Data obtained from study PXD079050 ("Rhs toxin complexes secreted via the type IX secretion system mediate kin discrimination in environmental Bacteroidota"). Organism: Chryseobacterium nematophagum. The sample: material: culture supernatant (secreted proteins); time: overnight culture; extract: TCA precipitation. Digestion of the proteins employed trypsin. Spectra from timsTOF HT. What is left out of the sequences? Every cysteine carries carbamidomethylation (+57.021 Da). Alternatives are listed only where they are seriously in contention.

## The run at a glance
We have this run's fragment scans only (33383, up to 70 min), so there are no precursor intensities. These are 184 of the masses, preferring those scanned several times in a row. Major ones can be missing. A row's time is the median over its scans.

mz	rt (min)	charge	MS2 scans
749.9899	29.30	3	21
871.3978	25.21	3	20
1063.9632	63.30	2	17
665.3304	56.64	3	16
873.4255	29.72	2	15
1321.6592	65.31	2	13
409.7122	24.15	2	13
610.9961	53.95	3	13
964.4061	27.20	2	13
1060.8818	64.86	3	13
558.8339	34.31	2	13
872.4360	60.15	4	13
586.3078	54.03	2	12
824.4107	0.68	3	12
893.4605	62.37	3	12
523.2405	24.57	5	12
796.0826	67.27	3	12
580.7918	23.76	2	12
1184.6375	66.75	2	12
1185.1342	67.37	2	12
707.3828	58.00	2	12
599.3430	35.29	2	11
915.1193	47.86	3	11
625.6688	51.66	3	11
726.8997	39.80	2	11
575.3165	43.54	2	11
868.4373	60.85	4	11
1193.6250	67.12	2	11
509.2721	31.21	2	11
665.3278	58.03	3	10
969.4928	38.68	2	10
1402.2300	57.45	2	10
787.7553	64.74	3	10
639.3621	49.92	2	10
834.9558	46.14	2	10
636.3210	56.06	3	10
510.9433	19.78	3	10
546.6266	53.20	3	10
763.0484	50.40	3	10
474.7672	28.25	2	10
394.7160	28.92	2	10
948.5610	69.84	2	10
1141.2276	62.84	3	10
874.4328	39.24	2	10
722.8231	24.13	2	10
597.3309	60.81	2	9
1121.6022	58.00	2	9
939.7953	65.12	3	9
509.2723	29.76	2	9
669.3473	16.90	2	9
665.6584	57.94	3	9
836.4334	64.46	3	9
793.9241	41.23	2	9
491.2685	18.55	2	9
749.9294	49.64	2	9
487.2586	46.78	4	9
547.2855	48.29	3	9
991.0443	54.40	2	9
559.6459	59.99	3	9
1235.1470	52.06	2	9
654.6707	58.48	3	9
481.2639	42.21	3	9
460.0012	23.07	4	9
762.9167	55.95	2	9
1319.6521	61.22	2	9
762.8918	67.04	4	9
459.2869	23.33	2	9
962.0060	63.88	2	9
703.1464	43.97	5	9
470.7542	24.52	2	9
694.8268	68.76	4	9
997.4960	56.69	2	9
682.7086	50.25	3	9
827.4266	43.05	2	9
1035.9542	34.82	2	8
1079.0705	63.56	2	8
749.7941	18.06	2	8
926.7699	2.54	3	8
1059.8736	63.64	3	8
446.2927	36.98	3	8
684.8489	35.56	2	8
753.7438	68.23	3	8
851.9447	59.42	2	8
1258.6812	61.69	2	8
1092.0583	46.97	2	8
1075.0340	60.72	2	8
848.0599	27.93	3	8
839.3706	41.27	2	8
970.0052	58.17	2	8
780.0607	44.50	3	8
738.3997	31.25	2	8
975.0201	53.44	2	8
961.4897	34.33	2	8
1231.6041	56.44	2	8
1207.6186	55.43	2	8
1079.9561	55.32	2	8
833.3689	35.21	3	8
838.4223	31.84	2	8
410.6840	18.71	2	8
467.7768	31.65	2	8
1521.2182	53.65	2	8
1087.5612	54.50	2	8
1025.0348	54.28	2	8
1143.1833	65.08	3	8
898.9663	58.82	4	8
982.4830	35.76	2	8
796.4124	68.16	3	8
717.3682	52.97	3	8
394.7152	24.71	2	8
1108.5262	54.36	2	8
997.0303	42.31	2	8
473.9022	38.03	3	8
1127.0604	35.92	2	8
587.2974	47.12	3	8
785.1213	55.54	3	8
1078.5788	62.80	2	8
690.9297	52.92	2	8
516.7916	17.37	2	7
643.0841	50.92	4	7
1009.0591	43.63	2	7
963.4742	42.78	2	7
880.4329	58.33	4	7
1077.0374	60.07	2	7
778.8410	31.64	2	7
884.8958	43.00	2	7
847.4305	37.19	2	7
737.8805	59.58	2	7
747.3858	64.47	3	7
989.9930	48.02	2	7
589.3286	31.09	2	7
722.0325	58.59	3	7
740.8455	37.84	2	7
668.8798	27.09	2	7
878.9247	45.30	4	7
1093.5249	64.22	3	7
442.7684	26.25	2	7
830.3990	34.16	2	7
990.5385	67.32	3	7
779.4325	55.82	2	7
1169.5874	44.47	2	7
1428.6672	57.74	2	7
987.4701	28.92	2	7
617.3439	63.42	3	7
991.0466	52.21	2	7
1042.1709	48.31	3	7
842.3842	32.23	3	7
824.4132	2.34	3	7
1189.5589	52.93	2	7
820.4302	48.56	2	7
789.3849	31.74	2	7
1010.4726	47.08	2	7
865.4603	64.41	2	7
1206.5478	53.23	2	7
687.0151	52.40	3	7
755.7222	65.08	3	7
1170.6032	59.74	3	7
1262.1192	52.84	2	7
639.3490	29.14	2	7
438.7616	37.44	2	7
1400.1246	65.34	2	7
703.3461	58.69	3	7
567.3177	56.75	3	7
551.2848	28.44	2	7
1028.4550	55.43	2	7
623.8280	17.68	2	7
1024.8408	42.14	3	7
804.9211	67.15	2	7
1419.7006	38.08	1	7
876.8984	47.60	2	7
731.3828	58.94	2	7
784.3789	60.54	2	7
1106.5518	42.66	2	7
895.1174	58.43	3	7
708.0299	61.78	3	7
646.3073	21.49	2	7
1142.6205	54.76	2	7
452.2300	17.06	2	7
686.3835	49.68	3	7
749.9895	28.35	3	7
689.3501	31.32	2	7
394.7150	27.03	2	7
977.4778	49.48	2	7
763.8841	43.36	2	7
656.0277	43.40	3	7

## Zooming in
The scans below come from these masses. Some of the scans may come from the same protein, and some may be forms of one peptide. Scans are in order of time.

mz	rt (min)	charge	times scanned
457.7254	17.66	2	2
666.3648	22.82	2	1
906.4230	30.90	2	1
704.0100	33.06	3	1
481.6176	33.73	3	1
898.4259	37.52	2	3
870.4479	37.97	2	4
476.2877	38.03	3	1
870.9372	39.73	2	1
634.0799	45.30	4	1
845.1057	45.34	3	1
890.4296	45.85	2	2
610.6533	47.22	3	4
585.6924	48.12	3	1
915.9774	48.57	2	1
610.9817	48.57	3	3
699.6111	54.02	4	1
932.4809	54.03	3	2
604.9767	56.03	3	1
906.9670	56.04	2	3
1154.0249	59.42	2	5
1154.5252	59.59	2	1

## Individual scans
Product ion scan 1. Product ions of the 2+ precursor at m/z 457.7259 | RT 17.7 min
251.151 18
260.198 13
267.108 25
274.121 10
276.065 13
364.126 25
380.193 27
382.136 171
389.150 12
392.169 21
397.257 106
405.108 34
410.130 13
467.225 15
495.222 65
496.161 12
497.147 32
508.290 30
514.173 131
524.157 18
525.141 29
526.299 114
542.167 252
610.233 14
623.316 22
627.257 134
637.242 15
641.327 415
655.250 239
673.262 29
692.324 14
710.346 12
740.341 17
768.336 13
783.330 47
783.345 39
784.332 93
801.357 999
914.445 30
Likeliest peptide: LCDEHLK (firm, 99%)
Source protein: Ribosome-recycling factor (frr, A0A3M7TGY0)
Fragment annotation: 251.151 (internal HL) | 260.198 (y(2)) | 267.108 (internal EH) | 274.121 (b(2)) | 276.065 (internal CD) | 364.126 (internal DEH-H2O) | 380.193 (internal EHL) | 382.136 (internal DEH) | 389.150 (b(3)) | 397.257 (y(3)) | 405.108 (internal CDE) | 495.222 (internal DEHL) | 508.290 (y(4)-H2O) | 526.299 (y(4)) | 542.167 (internal CDEH) | 623.316 (y(5)-H2O) | 627.257 (a(5)) | 637.242 (b(5)-H2O) | 641.327 (y(5)) | 655.250 (b(5)) | 740.341 (a(6)) | 768.336 (b(6)) | 783.345 (y(6)-H2O) | 784.332 (y(6)-NH3) | 801.357 (y(6)) | 914.445 (p)

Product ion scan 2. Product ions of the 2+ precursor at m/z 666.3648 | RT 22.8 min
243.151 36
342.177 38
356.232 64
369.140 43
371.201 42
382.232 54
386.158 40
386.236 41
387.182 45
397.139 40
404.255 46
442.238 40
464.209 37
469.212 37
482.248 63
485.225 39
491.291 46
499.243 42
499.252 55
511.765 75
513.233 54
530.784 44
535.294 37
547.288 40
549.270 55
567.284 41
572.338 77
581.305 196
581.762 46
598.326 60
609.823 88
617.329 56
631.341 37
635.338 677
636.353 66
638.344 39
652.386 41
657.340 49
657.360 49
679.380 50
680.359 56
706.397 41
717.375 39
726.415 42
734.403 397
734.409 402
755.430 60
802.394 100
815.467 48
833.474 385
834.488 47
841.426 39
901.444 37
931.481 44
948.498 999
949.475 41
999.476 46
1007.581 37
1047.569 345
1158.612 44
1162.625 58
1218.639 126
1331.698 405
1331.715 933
Likeliest peptide: LGNVDVVGSSKEK (firm, 99%)
Source protein: Phosphoserine aminotransferase (serC, A0A3M7LCU4)
Fragment annotation: 386.236 (y(3)-H2O) | 404.255 (y(3)) | 491.291 (y(4)) | 499.252 (b(5)) | 581.305 (y(11)++) | 598.326 (b(6)) | 609.823 (y(12)++) | 617.329 (y(6)-H2O) | 635.338 (y(6)) | 657.360 (p-H2O++) | 679.380 (b(7)-H2O) | 680.359 (b(7)-NH3) | 717.375 (y(7)-NH3) | 734.403 (y(7)) | 815.467 (y(8)-H2O) | 833.474 (y(8)) | 841.426 (b(9)) | 931.481 (y(9)-NH3) | 948.498 (y(9)) | 1047.569 (y(10)) | 1218.639 (y(12)) | 1331.715 (p)

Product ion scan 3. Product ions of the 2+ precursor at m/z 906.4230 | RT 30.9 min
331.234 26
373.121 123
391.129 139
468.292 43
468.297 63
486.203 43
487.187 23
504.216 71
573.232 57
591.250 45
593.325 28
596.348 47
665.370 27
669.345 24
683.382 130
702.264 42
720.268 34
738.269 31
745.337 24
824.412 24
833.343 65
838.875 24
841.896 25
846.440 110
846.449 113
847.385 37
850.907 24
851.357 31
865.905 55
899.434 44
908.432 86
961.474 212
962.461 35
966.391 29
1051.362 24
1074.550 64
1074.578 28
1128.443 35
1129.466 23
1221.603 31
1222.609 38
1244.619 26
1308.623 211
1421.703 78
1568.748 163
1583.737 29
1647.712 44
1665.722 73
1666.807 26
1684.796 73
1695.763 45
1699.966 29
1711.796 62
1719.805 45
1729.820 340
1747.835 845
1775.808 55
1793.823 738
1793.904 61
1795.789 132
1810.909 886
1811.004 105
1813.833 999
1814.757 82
Likeliest peptide: ENM[+15.9949]LSM[+15.9949]LDYSQHIAK (firm, 99%)
Source protein: Phosphoserine aminotransferase (serC, A0A3M7LCU4)
Fragment annotation: 331.234 (y(3)) | 373.121 (b(3)-H2O) | 391.129 (b(3)) | 468.292 (y(4)) | 486.203 (b(4)-H2O) | 487.187 (b(4)-NH3) | 504.216 (b(4)) | 573.232 (b(5)-H2O) | 591.250 (b(5)) | 596.348 (y(5)) | 665.370 (y(6)-H2O) | 683.382 (y(6)) | 720.268 (b(6)-H2O) | 738.269 (b(6)) | 833.343 (b(7)-H2O) | 841.896 (y(14)++) | 846.449 (y(7)) | 851.357 (b(7)) | 961.474 (y(8)) | 966.391 (b(8)) | 1074.550 (y(9)) | 1129.466 (b(9)) | 1221.603 (y(10)) | 1222.609 (y(10) M+1) | 1244.619 (y(11)-CH4SO) | 1308.623 (y(11)) | 1421.703 (y(12)) | 1568.748 (y(13)) | 1647.712 (b(14)-H2O) | 1665.722 (b(14))

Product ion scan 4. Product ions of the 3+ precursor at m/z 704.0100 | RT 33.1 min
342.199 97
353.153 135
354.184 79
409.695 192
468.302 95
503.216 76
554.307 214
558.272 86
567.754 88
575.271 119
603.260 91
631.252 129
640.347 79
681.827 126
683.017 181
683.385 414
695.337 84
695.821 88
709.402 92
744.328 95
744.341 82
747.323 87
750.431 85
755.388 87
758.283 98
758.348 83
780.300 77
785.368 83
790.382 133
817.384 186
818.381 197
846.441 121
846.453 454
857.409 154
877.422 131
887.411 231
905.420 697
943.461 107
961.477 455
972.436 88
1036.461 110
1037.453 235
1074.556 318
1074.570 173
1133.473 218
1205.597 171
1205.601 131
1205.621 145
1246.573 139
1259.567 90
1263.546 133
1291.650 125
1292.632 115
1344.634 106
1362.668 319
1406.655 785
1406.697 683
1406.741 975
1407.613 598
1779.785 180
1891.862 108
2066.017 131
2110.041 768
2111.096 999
Compared with scan 3, the neutral mass is about 298.18 Da heavier. Recurring here: that scan's y(4), y(6), y(7), y(8) and y(9). Moved by the same mass: that scan's b(6) to 1036.461 (b(9) here).
Likeliest peptide: TGRENM[+15.9949]LSMLDYSQHIAK (firm, 99%)
Source protein: Phosphoserine aminotransferase (serC, A0A3M7LCU4)
Fragment annotation: 342.199 (y(6)++) | 353.153 (b(6)++) | 409.695 (b(7)++) | 468.302 (y(4)) | 558.272 (b(5)) | 575.271 (b(10)++) | 683.385 (y(6)) | 818.381 (b(7)) | 846.441 (y(7)) | 877.422 (a(8)) | 887.411 (b(8)-H2O) | 905.420 (b(8)) | 943.461 (y(8)-H2O) | 961.477 (y(8)) | 1036.461 (b(9)) | 1074.556 (y(9)) | 1205.597 (y(10)) | 1246.573 (b(11)-H2O) | 1292.632 (y(11)) | 1779.785 (b(15))

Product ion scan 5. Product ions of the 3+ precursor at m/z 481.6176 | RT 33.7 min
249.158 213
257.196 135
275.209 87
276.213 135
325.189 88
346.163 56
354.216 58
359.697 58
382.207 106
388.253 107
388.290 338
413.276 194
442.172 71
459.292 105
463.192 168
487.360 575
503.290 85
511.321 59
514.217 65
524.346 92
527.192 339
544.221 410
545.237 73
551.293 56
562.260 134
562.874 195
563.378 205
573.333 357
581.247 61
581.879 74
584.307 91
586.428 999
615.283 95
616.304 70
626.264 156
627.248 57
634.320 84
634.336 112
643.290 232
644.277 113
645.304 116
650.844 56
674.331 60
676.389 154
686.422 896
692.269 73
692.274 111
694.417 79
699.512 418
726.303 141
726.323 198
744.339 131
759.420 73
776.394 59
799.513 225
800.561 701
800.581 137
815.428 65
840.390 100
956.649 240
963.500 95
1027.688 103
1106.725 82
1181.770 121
Likeliest peptide: NM[+15.9949]GPAGVTLVVIKK (firm, 99%)
Source protein: Phosphoserine aminotransferase (serC, A0A3M7LCU4)
Fragment annotation: 257.196 (y(2)-H2O) | 275.209 (y(2)) | 325.189 (internal PAGV) | 388.290 (y(3)) | 413.276 (internal VTLV) | 487.360 (y(4)) | 527.192 (b(6)-NH3) | 544.221 (b(6)) | 562.874 (y(11)++) | 563.378 (y(11)++ M+1) | 586.428 (y(5)) | 626.264 (b(7)-NH3) | 643.290 (b(7)) | 699.512 (y(6)) | 726.323 (b(8)-H2O) | 744.339 (b(8)) | 800.561 (y(7)) | 840.390 (b(9)-NH3) | 956.649 (y(9)) | 1027.688 (y(10)) | 1106.725 (y(11)-H2O) | 1181.770 (y(12))
Probable co-eluting peptide: YIINALQK (2+), giving 388.253 (y(3)) | 459.292 (y(4)) | 573.333 (y(5)) | 686.422 (y(6))

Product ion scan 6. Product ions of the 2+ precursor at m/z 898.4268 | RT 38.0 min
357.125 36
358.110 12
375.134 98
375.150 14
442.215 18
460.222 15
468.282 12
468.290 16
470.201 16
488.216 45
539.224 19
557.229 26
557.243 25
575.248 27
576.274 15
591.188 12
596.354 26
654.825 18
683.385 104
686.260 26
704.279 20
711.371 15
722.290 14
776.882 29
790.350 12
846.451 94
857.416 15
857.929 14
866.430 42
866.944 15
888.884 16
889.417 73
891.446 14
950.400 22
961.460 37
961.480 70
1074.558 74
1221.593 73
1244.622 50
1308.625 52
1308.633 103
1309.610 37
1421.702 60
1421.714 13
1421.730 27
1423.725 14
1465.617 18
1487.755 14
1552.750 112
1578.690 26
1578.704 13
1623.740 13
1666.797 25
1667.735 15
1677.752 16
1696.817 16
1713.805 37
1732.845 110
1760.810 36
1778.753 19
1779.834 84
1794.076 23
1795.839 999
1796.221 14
Against scan 3, the neutral mass is about 15.99 Da lighter. The peaks in common include that scan's y(5), y(6), y(7), y(8), y(9), y(10), y(11) and y(12). Shifted by that mass: that scan's b(3) to 375.134, b(4) to 488.216, b(5) to 575.248, b(6) to 722.290, b(8) to 950.400.
Likeliest peptide: ENMLSM[+15.9949]LDYSQHIAK (firm, 99%)
Source protein: Phosphoserine aminotransferase (serC, A0A3M7LCU4)
Fragment annotation: 357.125 (b(3)-H2O) | 358.110 (b(3)-NH3) | 375.134 (b(3)) | 460.222 (a(4)) | 468.290 (y(4)) | 470.201 (b(4)-H2O) | 488.216 (b(4)) | 557.243 (b(5)-H2O) | 575.248 (b(5)) | 596.354 (y(5)) | 654.825 (y(11)++) | 683.385 (y(6)) | 704.279 (b(6)-H2O) | 711.371 (y(12)++) | 722.290 (b(6)) | 776.882 (y(13)++) | 846.451 (y(7)) | 866.430 (p-CH4SO++) | 889.417 (p-H2O++) | 950.400 (b(8)) | 961.480 (y(8)) | 1074.558 (y(9)) | 1221.593 (y(10)) | 1308.625 (y(11)) | 1421.714 (y(12)) | 1465.617 (b(12)) | 1552.750 (y(13)) | 1578.690 (b(13)) | 1666.797 (y(14)) | 1795.839 (p)

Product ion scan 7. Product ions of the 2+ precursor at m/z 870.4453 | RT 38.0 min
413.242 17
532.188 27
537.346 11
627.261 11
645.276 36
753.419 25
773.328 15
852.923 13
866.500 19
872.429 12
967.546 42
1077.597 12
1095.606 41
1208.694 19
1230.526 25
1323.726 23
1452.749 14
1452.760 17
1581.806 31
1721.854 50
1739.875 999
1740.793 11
Likeliest peptide: GTEEDIQTLTDKYVK (firm, 99%)
Source protein: Ribosome-recycling factor (frr, A0A3M7TGY0)
Fragment annotation: 532.188 (b(5)) | 537.346 (y(4)) | 627.261 (b(6)-H2O) | 645.276 (b(6)) | 753.419 (y(6)) | 773.328 (b(7)) | 866.500 (y(7)) | 967.546 (y(8)) | 1077.597 (y(9)-H2O) | 1095.606 (y(9)) | 1208.694 (y(10)) | 1323.726 (y(11)) | 1452.760 (y(12)) | 1581.806 (y(13)) | 1739.875 (p)

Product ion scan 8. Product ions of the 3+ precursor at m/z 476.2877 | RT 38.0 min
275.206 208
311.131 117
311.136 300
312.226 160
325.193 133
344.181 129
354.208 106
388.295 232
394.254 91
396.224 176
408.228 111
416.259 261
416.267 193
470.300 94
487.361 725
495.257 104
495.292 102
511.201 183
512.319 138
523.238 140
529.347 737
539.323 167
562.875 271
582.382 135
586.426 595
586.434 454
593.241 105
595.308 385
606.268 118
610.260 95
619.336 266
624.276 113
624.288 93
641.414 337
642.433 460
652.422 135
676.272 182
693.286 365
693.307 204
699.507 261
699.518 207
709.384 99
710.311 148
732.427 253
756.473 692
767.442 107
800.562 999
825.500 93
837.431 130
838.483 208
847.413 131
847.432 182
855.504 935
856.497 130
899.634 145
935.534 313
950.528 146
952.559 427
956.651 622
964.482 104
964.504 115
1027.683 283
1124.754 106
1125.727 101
Compared with scan 5, this peptide measures about 15.99 Da lighter. Recurring here: that scan's y(3), y(4), y(5), y(6), y(7), y(9), y(10) and y(11)++.
Likeliest peptide: NMGPAGVTLVVIKK (firm, 99%)
Source protein: Phosphoserine aminotransferase (serC, A0A3M7LCU4)
Fragment annotation: 275.206 (y(2)) | 388.295 (y(3)) | 487.361 (y(4)) | 511.201 (b(6)-NH3) | 539.323 (internal PAGVTL) | 562.875 (y(11)++) | 582.382 (y(12)-H2O++) | 586.426 (y(5)) | 610.260 (b(7)-NH3) | 699.518 (y(6)) | 800.562 (y(7)) | 899.634 (y(8)) | 956.651 (y(9)) | 1027.683 (y(10)) | 1124.754 (y(11))

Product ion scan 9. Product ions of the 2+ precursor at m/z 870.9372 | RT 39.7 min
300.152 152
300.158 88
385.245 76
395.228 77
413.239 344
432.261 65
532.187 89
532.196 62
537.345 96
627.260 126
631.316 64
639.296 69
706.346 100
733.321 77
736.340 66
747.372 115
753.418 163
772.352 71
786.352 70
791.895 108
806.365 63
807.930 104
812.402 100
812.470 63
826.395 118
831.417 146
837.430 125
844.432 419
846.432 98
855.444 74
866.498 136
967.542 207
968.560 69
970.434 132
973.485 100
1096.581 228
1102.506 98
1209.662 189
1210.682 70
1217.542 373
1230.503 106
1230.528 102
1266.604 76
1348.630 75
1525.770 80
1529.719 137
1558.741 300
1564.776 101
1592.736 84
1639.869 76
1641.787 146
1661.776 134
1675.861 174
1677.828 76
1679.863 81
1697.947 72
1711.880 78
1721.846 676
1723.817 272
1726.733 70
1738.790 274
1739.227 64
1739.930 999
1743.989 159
Compared with scan 7, this peptide measures about 0.98 Da heavier. Shared peaks include scan 7's b(5), y(4), y(6), y(7) and y(8). Moved by the same mass: that scan's y(9) to 1096.581, y(10) to 1209.662.
Likeliest peptide: GTEEDIQ[+0.9840]TLTDKYVK (firm, 99%)
Source protein: Ribosome-recycling factor (frr, A0A3M7TGY0)
Fragment annotation: 532.187 (b(5)) | 537.345 (y(4)) | 627.260 (b(6)-H2O) | 753.418 (y(6)) | 791.895 (y(13)++) | 866.498 (y(7)) | 967.542 (y(8)) | 970.434 (b(9)-H2O) | 1096.581 (y(9)) | 1209.662 (y(10)) | 1564.776 (y(13)-H2O)

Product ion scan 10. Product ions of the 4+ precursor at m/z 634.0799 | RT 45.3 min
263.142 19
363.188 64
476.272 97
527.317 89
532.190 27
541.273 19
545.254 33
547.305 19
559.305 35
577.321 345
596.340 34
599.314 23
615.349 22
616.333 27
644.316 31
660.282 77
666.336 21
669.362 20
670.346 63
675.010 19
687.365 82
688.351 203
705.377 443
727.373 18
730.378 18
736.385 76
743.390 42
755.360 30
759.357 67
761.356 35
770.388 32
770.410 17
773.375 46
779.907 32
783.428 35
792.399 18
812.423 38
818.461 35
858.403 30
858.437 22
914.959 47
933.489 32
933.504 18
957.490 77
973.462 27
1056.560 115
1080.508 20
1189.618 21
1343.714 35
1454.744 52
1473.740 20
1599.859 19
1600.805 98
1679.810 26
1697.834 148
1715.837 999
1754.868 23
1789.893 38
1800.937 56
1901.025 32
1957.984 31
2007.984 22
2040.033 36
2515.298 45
Likeliest peptide: KLEGVSEDVVKGTEEDIQTLTDK (firm, 99%)
Source protein: Ribosome-recycling factor (frr, A0A3M7TGY0)
Fragment annotation: 363.188 (y(3)) | 476.272 (y(4)) | 527.317 (b(5)) | 577.321 (y(5)) | 596.340 (b(6)-H2O) | 687.365 (y(6)-H2O) | 688.351 (y(6)-NH3) | 705.377 (y(6)) | 727.373 (b(14)-H2O++) | 736.385 (b(14)++) | 743.390 (b(7)) | 779.907 (y(14)-H2O++) | 792.399 (b(15)-NH3++) | 818.461 (y(7)) | 914.959 (b(17)++) | 933.489 (y(8)) | 957.490 (b(9)) | 1056.560 (b(10)) | 1454.744 (b(14)-NH3) | 1600.805 (b(15)) | 1697.834 (b(16)-H2O) | 1715.837 (b(16)) | 2040.033 (b(19)-H2O)

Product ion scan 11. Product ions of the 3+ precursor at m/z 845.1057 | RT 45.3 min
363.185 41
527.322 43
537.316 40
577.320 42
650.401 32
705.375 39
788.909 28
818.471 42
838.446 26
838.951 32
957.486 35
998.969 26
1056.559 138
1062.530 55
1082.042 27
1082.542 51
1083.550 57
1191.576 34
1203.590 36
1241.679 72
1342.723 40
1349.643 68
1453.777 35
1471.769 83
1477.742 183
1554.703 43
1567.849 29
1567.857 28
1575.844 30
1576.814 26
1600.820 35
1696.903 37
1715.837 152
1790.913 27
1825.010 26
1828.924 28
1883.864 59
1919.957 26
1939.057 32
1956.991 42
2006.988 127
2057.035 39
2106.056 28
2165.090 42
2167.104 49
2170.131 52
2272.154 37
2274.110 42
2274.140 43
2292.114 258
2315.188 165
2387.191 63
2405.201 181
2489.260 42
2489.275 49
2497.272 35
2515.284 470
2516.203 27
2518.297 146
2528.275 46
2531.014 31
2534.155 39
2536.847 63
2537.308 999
The same neutral mass as scan 10, at another charge and at about the same time. Shared peaks include that scan's b(9), b(10), b(15), b(16), y(3), y(5), y(6) and y(7).
Likeliest peptide: KLEGVSEDVVKGTEEDIQTLTDK (firm, 99%)
Source protein: Ribosome-recycling factor (frr, A0A3M7TGY0)
Fragment annotation: 363.185 (y(3)) | 527.322 (b(5)) | 577.320 (y(5)) | 705.375 (y(6)) | 788.909 (y(14)++) | 818.471 (y(7)) | 838.446 (y(15)++) | 838.951 (y(15)++ M+1) | 957.486 (b(9)) | 1056.559 (b(10)) | 1062.530 (y(9)) | 1082.042 (y(20)++) | 1082.542 (y(20)++ M+1) | 1191.576 (y(10)) | 1241.679 (b(12)) | 1342.723 (b(13)) | 1349.643 (y(12)) | 1453.777 (b(14)-H2O) | 1471.769 (b(14)) | 1477.742 (y(13)) | 1576.814 (y(14)) | 1600.820 (b(15)) | 1715.837 (b(16)) | 1790.913 (y(16)) | 1828.924 (b(17)) | 1919.957 (y(17)) | 1956.991 (b(18)) | 2006.988 (y(18)) | 2106.056 (y(19)) | 2272.154 (b(21)) | 2274.110 (y(21)-H2O) | 2292.114 (y(21)) | 2387.191 (b(22)) | 2405.201 (y(22))
Probable co-eluting peptide: SMFNDNKEIGRFDLTDIPPAPR (3+), giving 537.316 (y(5)) | 650.401 (y(6)) | 1554.703 (b(13)) | 1567.857 (y(14)) | 1696.903 (y(15)) | 1825.010 (y(16)) | 1883.864 (b(16)) | 1939.057 (y(17)) | 2315.188 (y(20))

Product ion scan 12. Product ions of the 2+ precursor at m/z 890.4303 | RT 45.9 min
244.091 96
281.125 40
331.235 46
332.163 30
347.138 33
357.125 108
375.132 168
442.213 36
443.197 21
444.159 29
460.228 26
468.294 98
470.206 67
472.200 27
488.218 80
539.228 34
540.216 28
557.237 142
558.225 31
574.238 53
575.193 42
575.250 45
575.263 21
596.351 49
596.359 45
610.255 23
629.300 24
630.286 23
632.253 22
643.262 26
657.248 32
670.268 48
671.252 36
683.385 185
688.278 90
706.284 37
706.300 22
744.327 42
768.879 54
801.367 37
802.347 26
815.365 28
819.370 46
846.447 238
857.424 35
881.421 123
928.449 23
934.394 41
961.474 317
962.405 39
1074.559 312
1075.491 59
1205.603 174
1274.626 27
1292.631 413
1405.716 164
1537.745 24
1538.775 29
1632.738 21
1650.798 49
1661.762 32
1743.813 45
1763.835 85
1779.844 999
Relative to scan 6, the neutral mass is about 15.99 Da lighter. Recurring here: that scan's b(4), b(5), y(4), y(5), y(6), y(7), y(8) and y(9). Shifted by that mass: scan 6's b(6) to 706.284, b(8) to 934.394, y(10) to 1205.603, y(11) to 1292.631, y(12) to 1405.716.
Likeliest peptide: ENMLSMLDYSQHIAK (firm, 99%)
Source protein: Phosphoserine aminotransferase (serC, A0A3M7LCU4)
Fragment annotation: 244.091 (b(2)) | 331.235 (y(3)) | 332.163 (internal MLS) | 347.138 (a(3)) | 357.125 (b(3)-H2O) | 375.132 (b(3)) | 468.294 (y(4)) | 470.206 (b(4)-H2O) | 488.218 (b(4)) | 557.237 (b(5)-H2O) | 558.225 (b(5)-NH3) | 575.250 (b(5)) | 596.351 (y(5)) | 683.385 (y(6)) | 688.278 (b(6)-H2O) | 706.284 (b(6)) | 768.879 (y(13)++) | 801.367 (b(7)-H2O) | 802.347 (b(7)-NH3) | 819.370 (b(7)) | 846.447 (y(7)) | 881.421 (p-H2O++) | 934.394 (b(8)) | 961.474 (y(8)) | 1074.559 (y(9)) | 1205.603 (y(10)) | 1274.626 (y(11)-H2O) | 1292.631 (y(11)) | 1405.716 (y(12)) | 1650.798 (y(14)) | 1779.844 (p)

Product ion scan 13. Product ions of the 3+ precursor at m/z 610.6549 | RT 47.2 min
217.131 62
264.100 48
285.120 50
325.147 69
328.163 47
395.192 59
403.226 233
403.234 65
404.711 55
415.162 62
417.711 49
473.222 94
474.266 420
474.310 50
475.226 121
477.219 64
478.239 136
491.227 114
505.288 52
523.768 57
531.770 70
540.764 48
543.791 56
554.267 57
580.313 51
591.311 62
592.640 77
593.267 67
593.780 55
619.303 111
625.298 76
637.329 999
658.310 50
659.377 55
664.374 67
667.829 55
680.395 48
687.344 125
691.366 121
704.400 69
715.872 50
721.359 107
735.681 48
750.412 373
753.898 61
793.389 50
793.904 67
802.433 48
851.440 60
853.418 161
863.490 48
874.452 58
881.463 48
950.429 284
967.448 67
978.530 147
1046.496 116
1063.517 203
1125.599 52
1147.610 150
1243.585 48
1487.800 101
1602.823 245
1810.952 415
Likeliest peptide: QVDFSKFDLIYAGAQK (firm, 99%)
Source protein: Phosphoserine aminotransferase (serC, A0A3M7LCU4)
Fragment annotation: 325.147 (b(3)-H2O) | 328.163 (internal AGAQ) | 403.226 (y(4)) | 417.711 (b(7)-H2O++) | 474.266 (y(5)) | 475.226 (b(8)-H2O++) | 531.770 (b(9)-H2O++) | 540.764 (b(9)++) | 637.329 (y(6)) | 687.344 (b(6)-H2O) | 750.412 (y(7)) | 793.389 (y(14)-NH3++) | 851.440 (y(15)++) | 863.490 (y(8)) | 950.429 (b(8)-NH3) | 967.448 (b(8)) | 978.530 (y(9)) | 1063.517 (b(9)-NH3) | 1125.599 (y(10)) | 1487.800 (y(13)) | 1602.823 (y(14))

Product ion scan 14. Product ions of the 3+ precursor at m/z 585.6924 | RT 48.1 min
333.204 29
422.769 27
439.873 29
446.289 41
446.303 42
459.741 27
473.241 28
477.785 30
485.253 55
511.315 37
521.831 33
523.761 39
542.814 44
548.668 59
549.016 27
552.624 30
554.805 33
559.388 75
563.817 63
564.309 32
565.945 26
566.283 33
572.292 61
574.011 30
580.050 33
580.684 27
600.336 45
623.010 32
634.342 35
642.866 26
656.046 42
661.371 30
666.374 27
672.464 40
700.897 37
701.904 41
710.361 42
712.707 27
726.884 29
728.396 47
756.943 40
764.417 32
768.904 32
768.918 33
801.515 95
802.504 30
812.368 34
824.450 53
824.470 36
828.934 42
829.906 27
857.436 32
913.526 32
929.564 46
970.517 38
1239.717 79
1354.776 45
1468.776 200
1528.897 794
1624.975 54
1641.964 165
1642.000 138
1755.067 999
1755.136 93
Likeliest peptide: ILKDKDIQELISIVK (firm, 99%)
Source protein: Aminotransferase class I/II-fold pyridoxal phosphate-dependent enzyme (D1632_12340, A0A3M7L8Q3)
Fragment annotation: 446.303 (y(4)) | 477.785 (b(8)++) | 521.831 (y(9)++) | 559.388 (y(5)) | 672.464 (y(6)) | 700.897 (y(12)++) | 801.515 (y(7)) | 929.564 (y(8)) | 1528.897 (y(13)) | 1624.975 (y(14)-NH3) | 1641.964 (y(14)) | 1755.067 (p)

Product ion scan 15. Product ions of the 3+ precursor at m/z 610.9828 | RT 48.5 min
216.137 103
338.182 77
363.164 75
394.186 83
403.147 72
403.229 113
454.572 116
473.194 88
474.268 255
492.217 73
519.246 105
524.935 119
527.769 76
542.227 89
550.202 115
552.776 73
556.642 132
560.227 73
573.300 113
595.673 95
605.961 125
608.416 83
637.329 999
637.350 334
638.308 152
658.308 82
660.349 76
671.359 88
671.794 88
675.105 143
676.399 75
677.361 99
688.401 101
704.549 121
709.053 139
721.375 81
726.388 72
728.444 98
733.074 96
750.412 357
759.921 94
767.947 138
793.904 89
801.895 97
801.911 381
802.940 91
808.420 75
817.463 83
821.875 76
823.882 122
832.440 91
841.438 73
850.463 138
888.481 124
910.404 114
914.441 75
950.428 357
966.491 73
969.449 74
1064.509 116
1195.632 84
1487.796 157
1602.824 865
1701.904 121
Compared with scan 13, the neutral mass is about 0.98 Da heavier. Recurring here: that scan's y(4), y(5), y(6), y(7), y(13) and y(14).
Likeliest peptide: Q[+0.9840]VDFSKFDLIYAGAQK (good, 85%); else anything else (speculative, 15%)
Source protein: Phosphoserine aminotransferase (serC, A0A3M7LCU4)
Fragment annotation: 363.164 (internal YAGA) | 403.229 (y(4)) | 473.194 (b(4)-H2O) | 474.268 (y(5)) | 560.227 (b(5)-H2O) | 637.329 (y(6)) | 750.412 (y(7)) | 801.911 (y(14)++) | 950.428 (b(8)-H2O) | 1064.509 (b(9)-NH3) | 1487.796 (y(13)) | 1602.824 (y(14)) | 1701.904 (y(15))

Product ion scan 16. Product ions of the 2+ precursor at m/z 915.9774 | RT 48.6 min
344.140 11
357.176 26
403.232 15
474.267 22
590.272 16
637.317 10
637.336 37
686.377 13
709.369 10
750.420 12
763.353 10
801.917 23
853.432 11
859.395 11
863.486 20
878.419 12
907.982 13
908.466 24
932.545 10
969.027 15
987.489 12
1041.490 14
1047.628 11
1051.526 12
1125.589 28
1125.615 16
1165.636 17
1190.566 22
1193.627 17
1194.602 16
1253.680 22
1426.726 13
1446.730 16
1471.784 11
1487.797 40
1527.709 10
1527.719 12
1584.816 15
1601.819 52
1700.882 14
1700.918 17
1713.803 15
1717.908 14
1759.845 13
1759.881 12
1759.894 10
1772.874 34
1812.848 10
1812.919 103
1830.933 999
Likeliest peptide: QVDFSKFDLIYAGAQK isolated at M+1 (good, 85%); else Q[+0.9840]VDFSKFDLIYAGAQK (speculative, 5%)
Source protein: Phosphoserine aminotransferase (serC, A0A3M7LCU4)
Fragment annotation (best match): 403.232 (y(4)) | 474.267 (y(5)) | 637.336 (y(6)) | 750.420 (y(7)) | 801.917 (y(14)++) | 1125.589 (y(10)) | 1165.636 (a(10)) | 1193.627 (b(10)) | 1253.680 (y(11)) | 1487.797 (y(13)) | 1584.816 (y(14)-H2O)

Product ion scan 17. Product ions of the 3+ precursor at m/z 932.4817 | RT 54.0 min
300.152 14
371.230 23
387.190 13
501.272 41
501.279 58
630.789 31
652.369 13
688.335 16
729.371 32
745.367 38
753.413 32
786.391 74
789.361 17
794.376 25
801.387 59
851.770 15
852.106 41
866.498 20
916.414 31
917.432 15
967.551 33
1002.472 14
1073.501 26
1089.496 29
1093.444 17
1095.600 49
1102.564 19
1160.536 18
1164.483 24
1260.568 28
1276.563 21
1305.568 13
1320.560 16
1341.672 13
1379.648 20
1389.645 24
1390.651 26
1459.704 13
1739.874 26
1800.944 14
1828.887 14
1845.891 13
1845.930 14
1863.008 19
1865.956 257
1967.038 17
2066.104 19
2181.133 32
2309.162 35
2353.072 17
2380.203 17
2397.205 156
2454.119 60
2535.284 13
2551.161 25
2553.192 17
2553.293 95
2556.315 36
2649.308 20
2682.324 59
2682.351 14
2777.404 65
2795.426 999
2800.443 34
Relative to scan 7, this peptide measures about 1055.55 Da heavier. The peaks in common include scan 7's y(6), y(7), y(8) and y(9). Moved by the same mass: that scan's b(7) to 1828.887 (b(17) here).
Likeliest peptide: LEGVSEDVVKGTEEDIQTLTDKYVK (firm, 99%)
Source protein: Ribosome-recycling factor (frr, A0A3M7TGY0)
Fragment annotation: 300.152 (b(3)) | 652.369 (y(5)) | 753.413 (y(6)) | 794.376 (b(15)++) | 851.770 (y(23)+++) | 852.106 (y(23)+++ M+1) | 866.498 (y(7)) | 967.551 (y(8)) | 1095.600 (y(9)) | 1341.672 (y(24)++) | 1739.874 (y(15)) | 1828.887 (b(17)) | 1967.038 (y(17)) | 2066.104 (y(18)) | 2181.133 (y(19)) | 2380.203 (y(21)-NH3) | 2397.205 (y(21)) | 2535.284 (y(23)-H2O) | 2553.293 (y(23)) | 2649.308 (b(24)) | 2682.324 (y(24)) | 2795.426 (p)
Probable co-eluting peptide: NM[+15.9949]VTGAAQMDGAILVCAATDGPMPQTR (3+), giving 501.279 (y(4)) | 729.371 (y(6)) | 786.391 (y(7)) | 789.361 (b(8)) | 1002.472 (y(9)) | 1073.501 (y(10)) | 1276.563 (b(13)) | 1389.645 (b(14))

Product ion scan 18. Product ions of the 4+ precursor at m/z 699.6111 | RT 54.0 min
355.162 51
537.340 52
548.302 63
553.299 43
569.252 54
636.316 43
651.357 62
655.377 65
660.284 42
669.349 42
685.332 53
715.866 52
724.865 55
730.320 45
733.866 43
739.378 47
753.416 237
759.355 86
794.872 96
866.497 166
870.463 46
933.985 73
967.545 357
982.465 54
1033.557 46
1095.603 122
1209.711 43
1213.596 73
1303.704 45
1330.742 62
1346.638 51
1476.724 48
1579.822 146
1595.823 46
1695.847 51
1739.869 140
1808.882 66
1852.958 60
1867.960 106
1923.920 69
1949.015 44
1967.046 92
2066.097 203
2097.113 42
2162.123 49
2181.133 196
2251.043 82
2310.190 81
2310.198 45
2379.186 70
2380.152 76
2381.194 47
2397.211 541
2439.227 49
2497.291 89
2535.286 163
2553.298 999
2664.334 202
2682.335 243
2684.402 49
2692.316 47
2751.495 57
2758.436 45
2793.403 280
The same neutral mass as scan 17, in a different charge state and at about the same time. The peaks in common include that scan's y(9), y(15), y(17), y(18), y(19), y(21), y(23) and y(24).
Likeliest peptide: LEGVSEDVVKGTEEDIQTLTDKYVK (firm, 99%)
Source protein: Ribosome-recycling factor (frr, A0A3M7TGY0)
Fragment annotation: 537.340 (y(4)) | 548.302 (y(9)++) | 730.320 (b(7)) | 753.416 (y(6)) | 866.497 (y(7)) | 967.545 (y(8)) | 1033.557 (y(18)++) | 1095.603 (y(9)) | 1739.869 (y(15)) | 1867.960 (y(16)) | 1949.015 (y(17)-H2O) | 1967.046 (y(17)) | 2066.097 (y(18)) | 2181.133 (y(19)) | 2310.190 (y(20)) | 2379.186 (y(21)-H2O) | 2380.152 (y(21)-NH3) | 2397.211 (y(21)) | 2535.286 (y(23)-H2O) | 2553.298 (y(23)) | 2664.334 (y(24)-H2O) | 2682.335 (y(24))

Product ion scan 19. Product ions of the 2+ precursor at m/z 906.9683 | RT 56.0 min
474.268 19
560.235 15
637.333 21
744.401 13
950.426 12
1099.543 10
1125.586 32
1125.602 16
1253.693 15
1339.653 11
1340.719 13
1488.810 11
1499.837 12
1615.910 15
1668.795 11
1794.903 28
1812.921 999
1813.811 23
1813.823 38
Against scan 13, this peptide measures about 17.02 Da lighter. Recurring here: scan 13's y(5), y(6) and y(10). Moved by the same mass: scan 13's b(8) to 950.426.
Likeliest peptide: [-17.0265]-QVDFSKFDLIYAGAQK (good, 90%)
Source protein: Phosphoserine aminotransferase (serC, A0A3M7LCU4)
Fragment annotation: 474.268 (y(5)) | 560.235 (b(5)) | 637.333 (y(6)) | 744.401 (y(13)++) | 950.426 (b(8)) | 1125.586 (y(10)) | 1253.693 (y(11)) | 1339.653 (b(11)) | 1340.719 (y(12)) | 1812.921 (p)

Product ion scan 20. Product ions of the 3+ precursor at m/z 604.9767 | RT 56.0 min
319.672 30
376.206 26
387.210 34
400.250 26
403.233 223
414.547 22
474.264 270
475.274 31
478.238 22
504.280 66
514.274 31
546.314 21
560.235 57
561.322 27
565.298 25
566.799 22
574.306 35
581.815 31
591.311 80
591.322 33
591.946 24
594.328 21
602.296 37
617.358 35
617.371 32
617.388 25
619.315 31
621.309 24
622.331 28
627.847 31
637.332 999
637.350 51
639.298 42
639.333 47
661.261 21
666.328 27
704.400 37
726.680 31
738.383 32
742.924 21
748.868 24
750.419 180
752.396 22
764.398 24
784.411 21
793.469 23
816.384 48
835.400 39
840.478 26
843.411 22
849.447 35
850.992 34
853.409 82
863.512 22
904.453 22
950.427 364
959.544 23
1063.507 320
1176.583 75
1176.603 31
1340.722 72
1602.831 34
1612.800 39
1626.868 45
Same neutral mass as scan 19, at another charge and at about the same time. Recurring here: scan 19's b(5), b(8), y(5), y(6) and y(12).
Likeliest peptide: [-17.0265]-QVDFSKFDLIYAGAQK (firm, 99%)
Source protein: Phosphoserine aminotransferase (serC, A0A3M7LCU4)
Fragment annotation: 403.233 (y(4)) | 474.264 (y(5)) | 504.280 (internal KFDL) | 560.235 (b(5)) | 637.332 (y(6)) | 750.419 (y(7)) | 835.400 (b(7)) | 863.512 (y(8)) | 950.427 (b(8)) | 1063.507 (b(9)) | 1176.603 (b(10)) | 1340.722 (y(12)) | 1602.831 (y(14))

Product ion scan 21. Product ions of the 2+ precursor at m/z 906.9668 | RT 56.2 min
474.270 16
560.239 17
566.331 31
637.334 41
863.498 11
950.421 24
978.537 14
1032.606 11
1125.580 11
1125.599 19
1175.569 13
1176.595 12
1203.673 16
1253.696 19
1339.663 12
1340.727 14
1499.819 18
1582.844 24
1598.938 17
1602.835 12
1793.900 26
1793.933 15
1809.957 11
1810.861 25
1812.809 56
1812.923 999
Same precursor as scan 19 and at about the same time. The peaks in common include that scan's b(5), b(8), b(11), y(5), y(6), y(10), y(11) and y(12).
Likeliest peptide: [-17.0265]-QVDFSKFDLIYAGAQK (good, 90%)
Source protein: Phosphoserine aminotransferase (serC, A0A3M7LCU4)
Fragment annotation: 474.270 (y(5)) | 560.239 (b(5)) | 637.334 (y(6)) | 863.498 (y(8)) | 950.421 (b(8)) | 978.537 (y(9)) | 1125.599 (y(10)) | 1176.595 (b(10)) | 1253.696 (y(11)) | 1339.663 (b(11)) | 1340.727 (y(12)) | 1602.835 (y(14)) | 1812.923 (p)

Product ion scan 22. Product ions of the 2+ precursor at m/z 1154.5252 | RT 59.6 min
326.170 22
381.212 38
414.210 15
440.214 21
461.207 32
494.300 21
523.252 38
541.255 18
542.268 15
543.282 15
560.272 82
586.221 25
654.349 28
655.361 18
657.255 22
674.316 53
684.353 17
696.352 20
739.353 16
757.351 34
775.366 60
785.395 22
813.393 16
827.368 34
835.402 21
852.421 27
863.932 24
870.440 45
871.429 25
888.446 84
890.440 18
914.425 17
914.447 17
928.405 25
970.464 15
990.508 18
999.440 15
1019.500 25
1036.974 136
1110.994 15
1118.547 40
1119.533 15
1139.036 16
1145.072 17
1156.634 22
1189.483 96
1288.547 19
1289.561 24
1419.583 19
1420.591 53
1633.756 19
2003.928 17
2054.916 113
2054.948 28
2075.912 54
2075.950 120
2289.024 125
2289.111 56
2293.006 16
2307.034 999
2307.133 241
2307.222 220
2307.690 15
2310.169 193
Likeliest peptide: SFPEVNTLMVCDMSSDIFSK isolated at M+1 (good, 90%)
Source protein: Phosphoserine aminotransferase (serC, A0A3M7LCU4)
Fragment annotation: 326.170 (internal PEV) | 381.212 (y(3)) | 440.214 (internal PEVN) | 461.207 (b(4)) | 494.300 (y(4)) | 542.268 (b(5)-H2O) | 560.272 (b(5)) | 654.349 (internal PEVNTL) | 674.316 (b(6)) | 696.352 (y(6)) | 757.351 (b(7)-H2O) | 775.366 (b(7)) | 870.440 (b(8)-H2O) | 871.429 (b(8)-NH3) | 888.446 (b(8)) | 914.425 (y(8)) | 1019.500 (b(9)) | 1036.974 (y(18)++) | 1118.547 (b(10)) | 1189.483 (y(10)) | 1288.547 (y(11)) | 1289.561 (y(11) M+1) | 1419.583 (y(12)) | 1420.591 (y(12) M+1) | 1633.756 (y(14)) | 2054.916 (y(18)-H2O) | 2307.034 (p)

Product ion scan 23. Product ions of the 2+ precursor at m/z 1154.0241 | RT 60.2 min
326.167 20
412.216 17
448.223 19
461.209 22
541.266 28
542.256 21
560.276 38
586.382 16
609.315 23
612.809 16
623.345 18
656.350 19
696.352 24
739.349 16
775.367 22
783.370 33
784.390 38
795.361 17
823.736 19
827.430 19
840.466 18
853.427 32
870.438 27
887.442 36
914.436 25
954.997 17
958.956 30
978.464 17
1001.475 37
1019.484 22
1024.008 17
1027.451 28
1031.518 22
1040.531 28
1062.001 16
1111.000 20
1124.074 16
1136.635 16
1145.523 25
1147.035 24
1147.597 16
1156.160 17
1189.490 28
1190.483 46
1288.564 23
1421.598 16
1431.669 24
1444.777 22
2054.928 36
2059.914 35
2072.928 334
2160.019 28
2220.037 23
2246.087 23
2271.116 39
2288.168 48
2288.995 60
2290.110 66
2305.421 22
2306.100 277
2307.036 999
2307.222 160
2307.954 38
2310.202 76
Likeliest peptide: SFPEVNTLMVCDMSSDIFSK (firm, 99%)
Source protein: Phosphoserine aminotransferase (serC, A0A3M7LCU4)
Fragment annotation: 461.209 (b(4)) | 541.266 (internal PEVNT) | 542.256 (b(5)-H2O) | 560.276 (b(5)) | 609.315 (y(5)) | 696.352 (y(6)) | 775.367 (b(7)) | 870.438 (b(8)-H2O) | 914.436 (y(8)) | 1001.475 (b(9)-H2O) | 1019.484 (b(9)) | 1145.523 (p-NH3++) | 1189.490 (y(10)) | 1288.564 (y(11)) | 2054.928 (y(18)-H2O) | 2072.928 (y(18)) | 2220.037 (y(19)) | 2307.036 (p)

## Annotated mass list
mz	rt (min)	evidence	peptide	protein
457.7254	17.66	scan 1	LCDEHLK	frr
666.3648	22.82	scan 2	LGNVDVVGSSKEK	serC
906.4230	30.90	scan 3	ENM[+15.9949]LSM[+15.9949]LDYSQHIAK	serC
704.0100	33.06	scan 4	TGRENM[+15.9949]LSMLDYSQHIAK	serC
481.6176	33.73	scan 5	NM[+15.9949]GPAGVTLVVIKK	serC
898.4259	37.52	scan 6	ENMLSM[+15.9949]LDYSQHIAK	serC
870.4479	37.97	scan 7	GTEEDIQTLTDKYVK	frr
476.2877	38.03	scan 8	NMGPAGVTLVVIKK	serC
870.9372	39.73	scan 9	GTEEDIQ[+0.9840]TLTDKYVK	frr
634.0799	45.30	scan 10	KLEGVSEDVVKGTEEDIQTLTDK	frr
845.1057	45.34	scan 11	KLEGVSEDVVKGTEEDIQTLTDK	frr
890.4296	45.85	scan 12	ENMLSMLDYSQHIAK	serC
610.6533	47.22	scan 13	QVDFSKFDLIYAGAQK	serC
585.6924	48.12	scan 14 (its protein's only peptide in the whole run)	ILKDKDIQELISIVK	Aminotransferase class I/II-fold pyridoxal phosphate-dependent enzyme (A0A3M7L8Q3) (rests on one peptide)
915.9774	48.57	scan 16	QVDFSKFDLIYAGAQK isolated at M+1	serC
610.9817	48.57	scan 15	Q[+0.9840]VDFSKFDLIYAGAQK	serC
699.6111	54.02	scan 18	LEGVSEDVVKGTEEDIQTLTDKYVK	frr
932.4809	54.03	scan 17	LEGVSEDVVKGTEEDIQTLTDKYVK	frr
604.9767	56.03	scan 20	[-17.0265]-QVDFSKFDLIYAGAQK	serC
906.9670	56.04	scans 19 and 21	[-17.0265]-QVDFSKFDLIYAGAQK	serC
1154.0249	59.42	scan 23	SFPEVNTLMVCDMSSDIFSK	serC
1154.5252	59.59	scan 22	SFPEVNTLMVCDMSSDIFSK isolated at M+1	serC

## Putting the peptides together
- Scans 1, 7, 9, 10, 11, 17 and 18: 4 peptides of Ribosome-recycling factor (frr, A0A3M7TGY0). These scans cover residues 143-175 of its 184 residues.
- Scans 2, 3, 4, 5, 6, 8, 12, 13, 15, 16, 19, 20, 21, 22 and 23: 6 peptides of Phosphoserine aminotransferase (serC, A0A3M7LCU4). These scans cover residues 113-125, 158-207 and 213-230 of its 354 residues.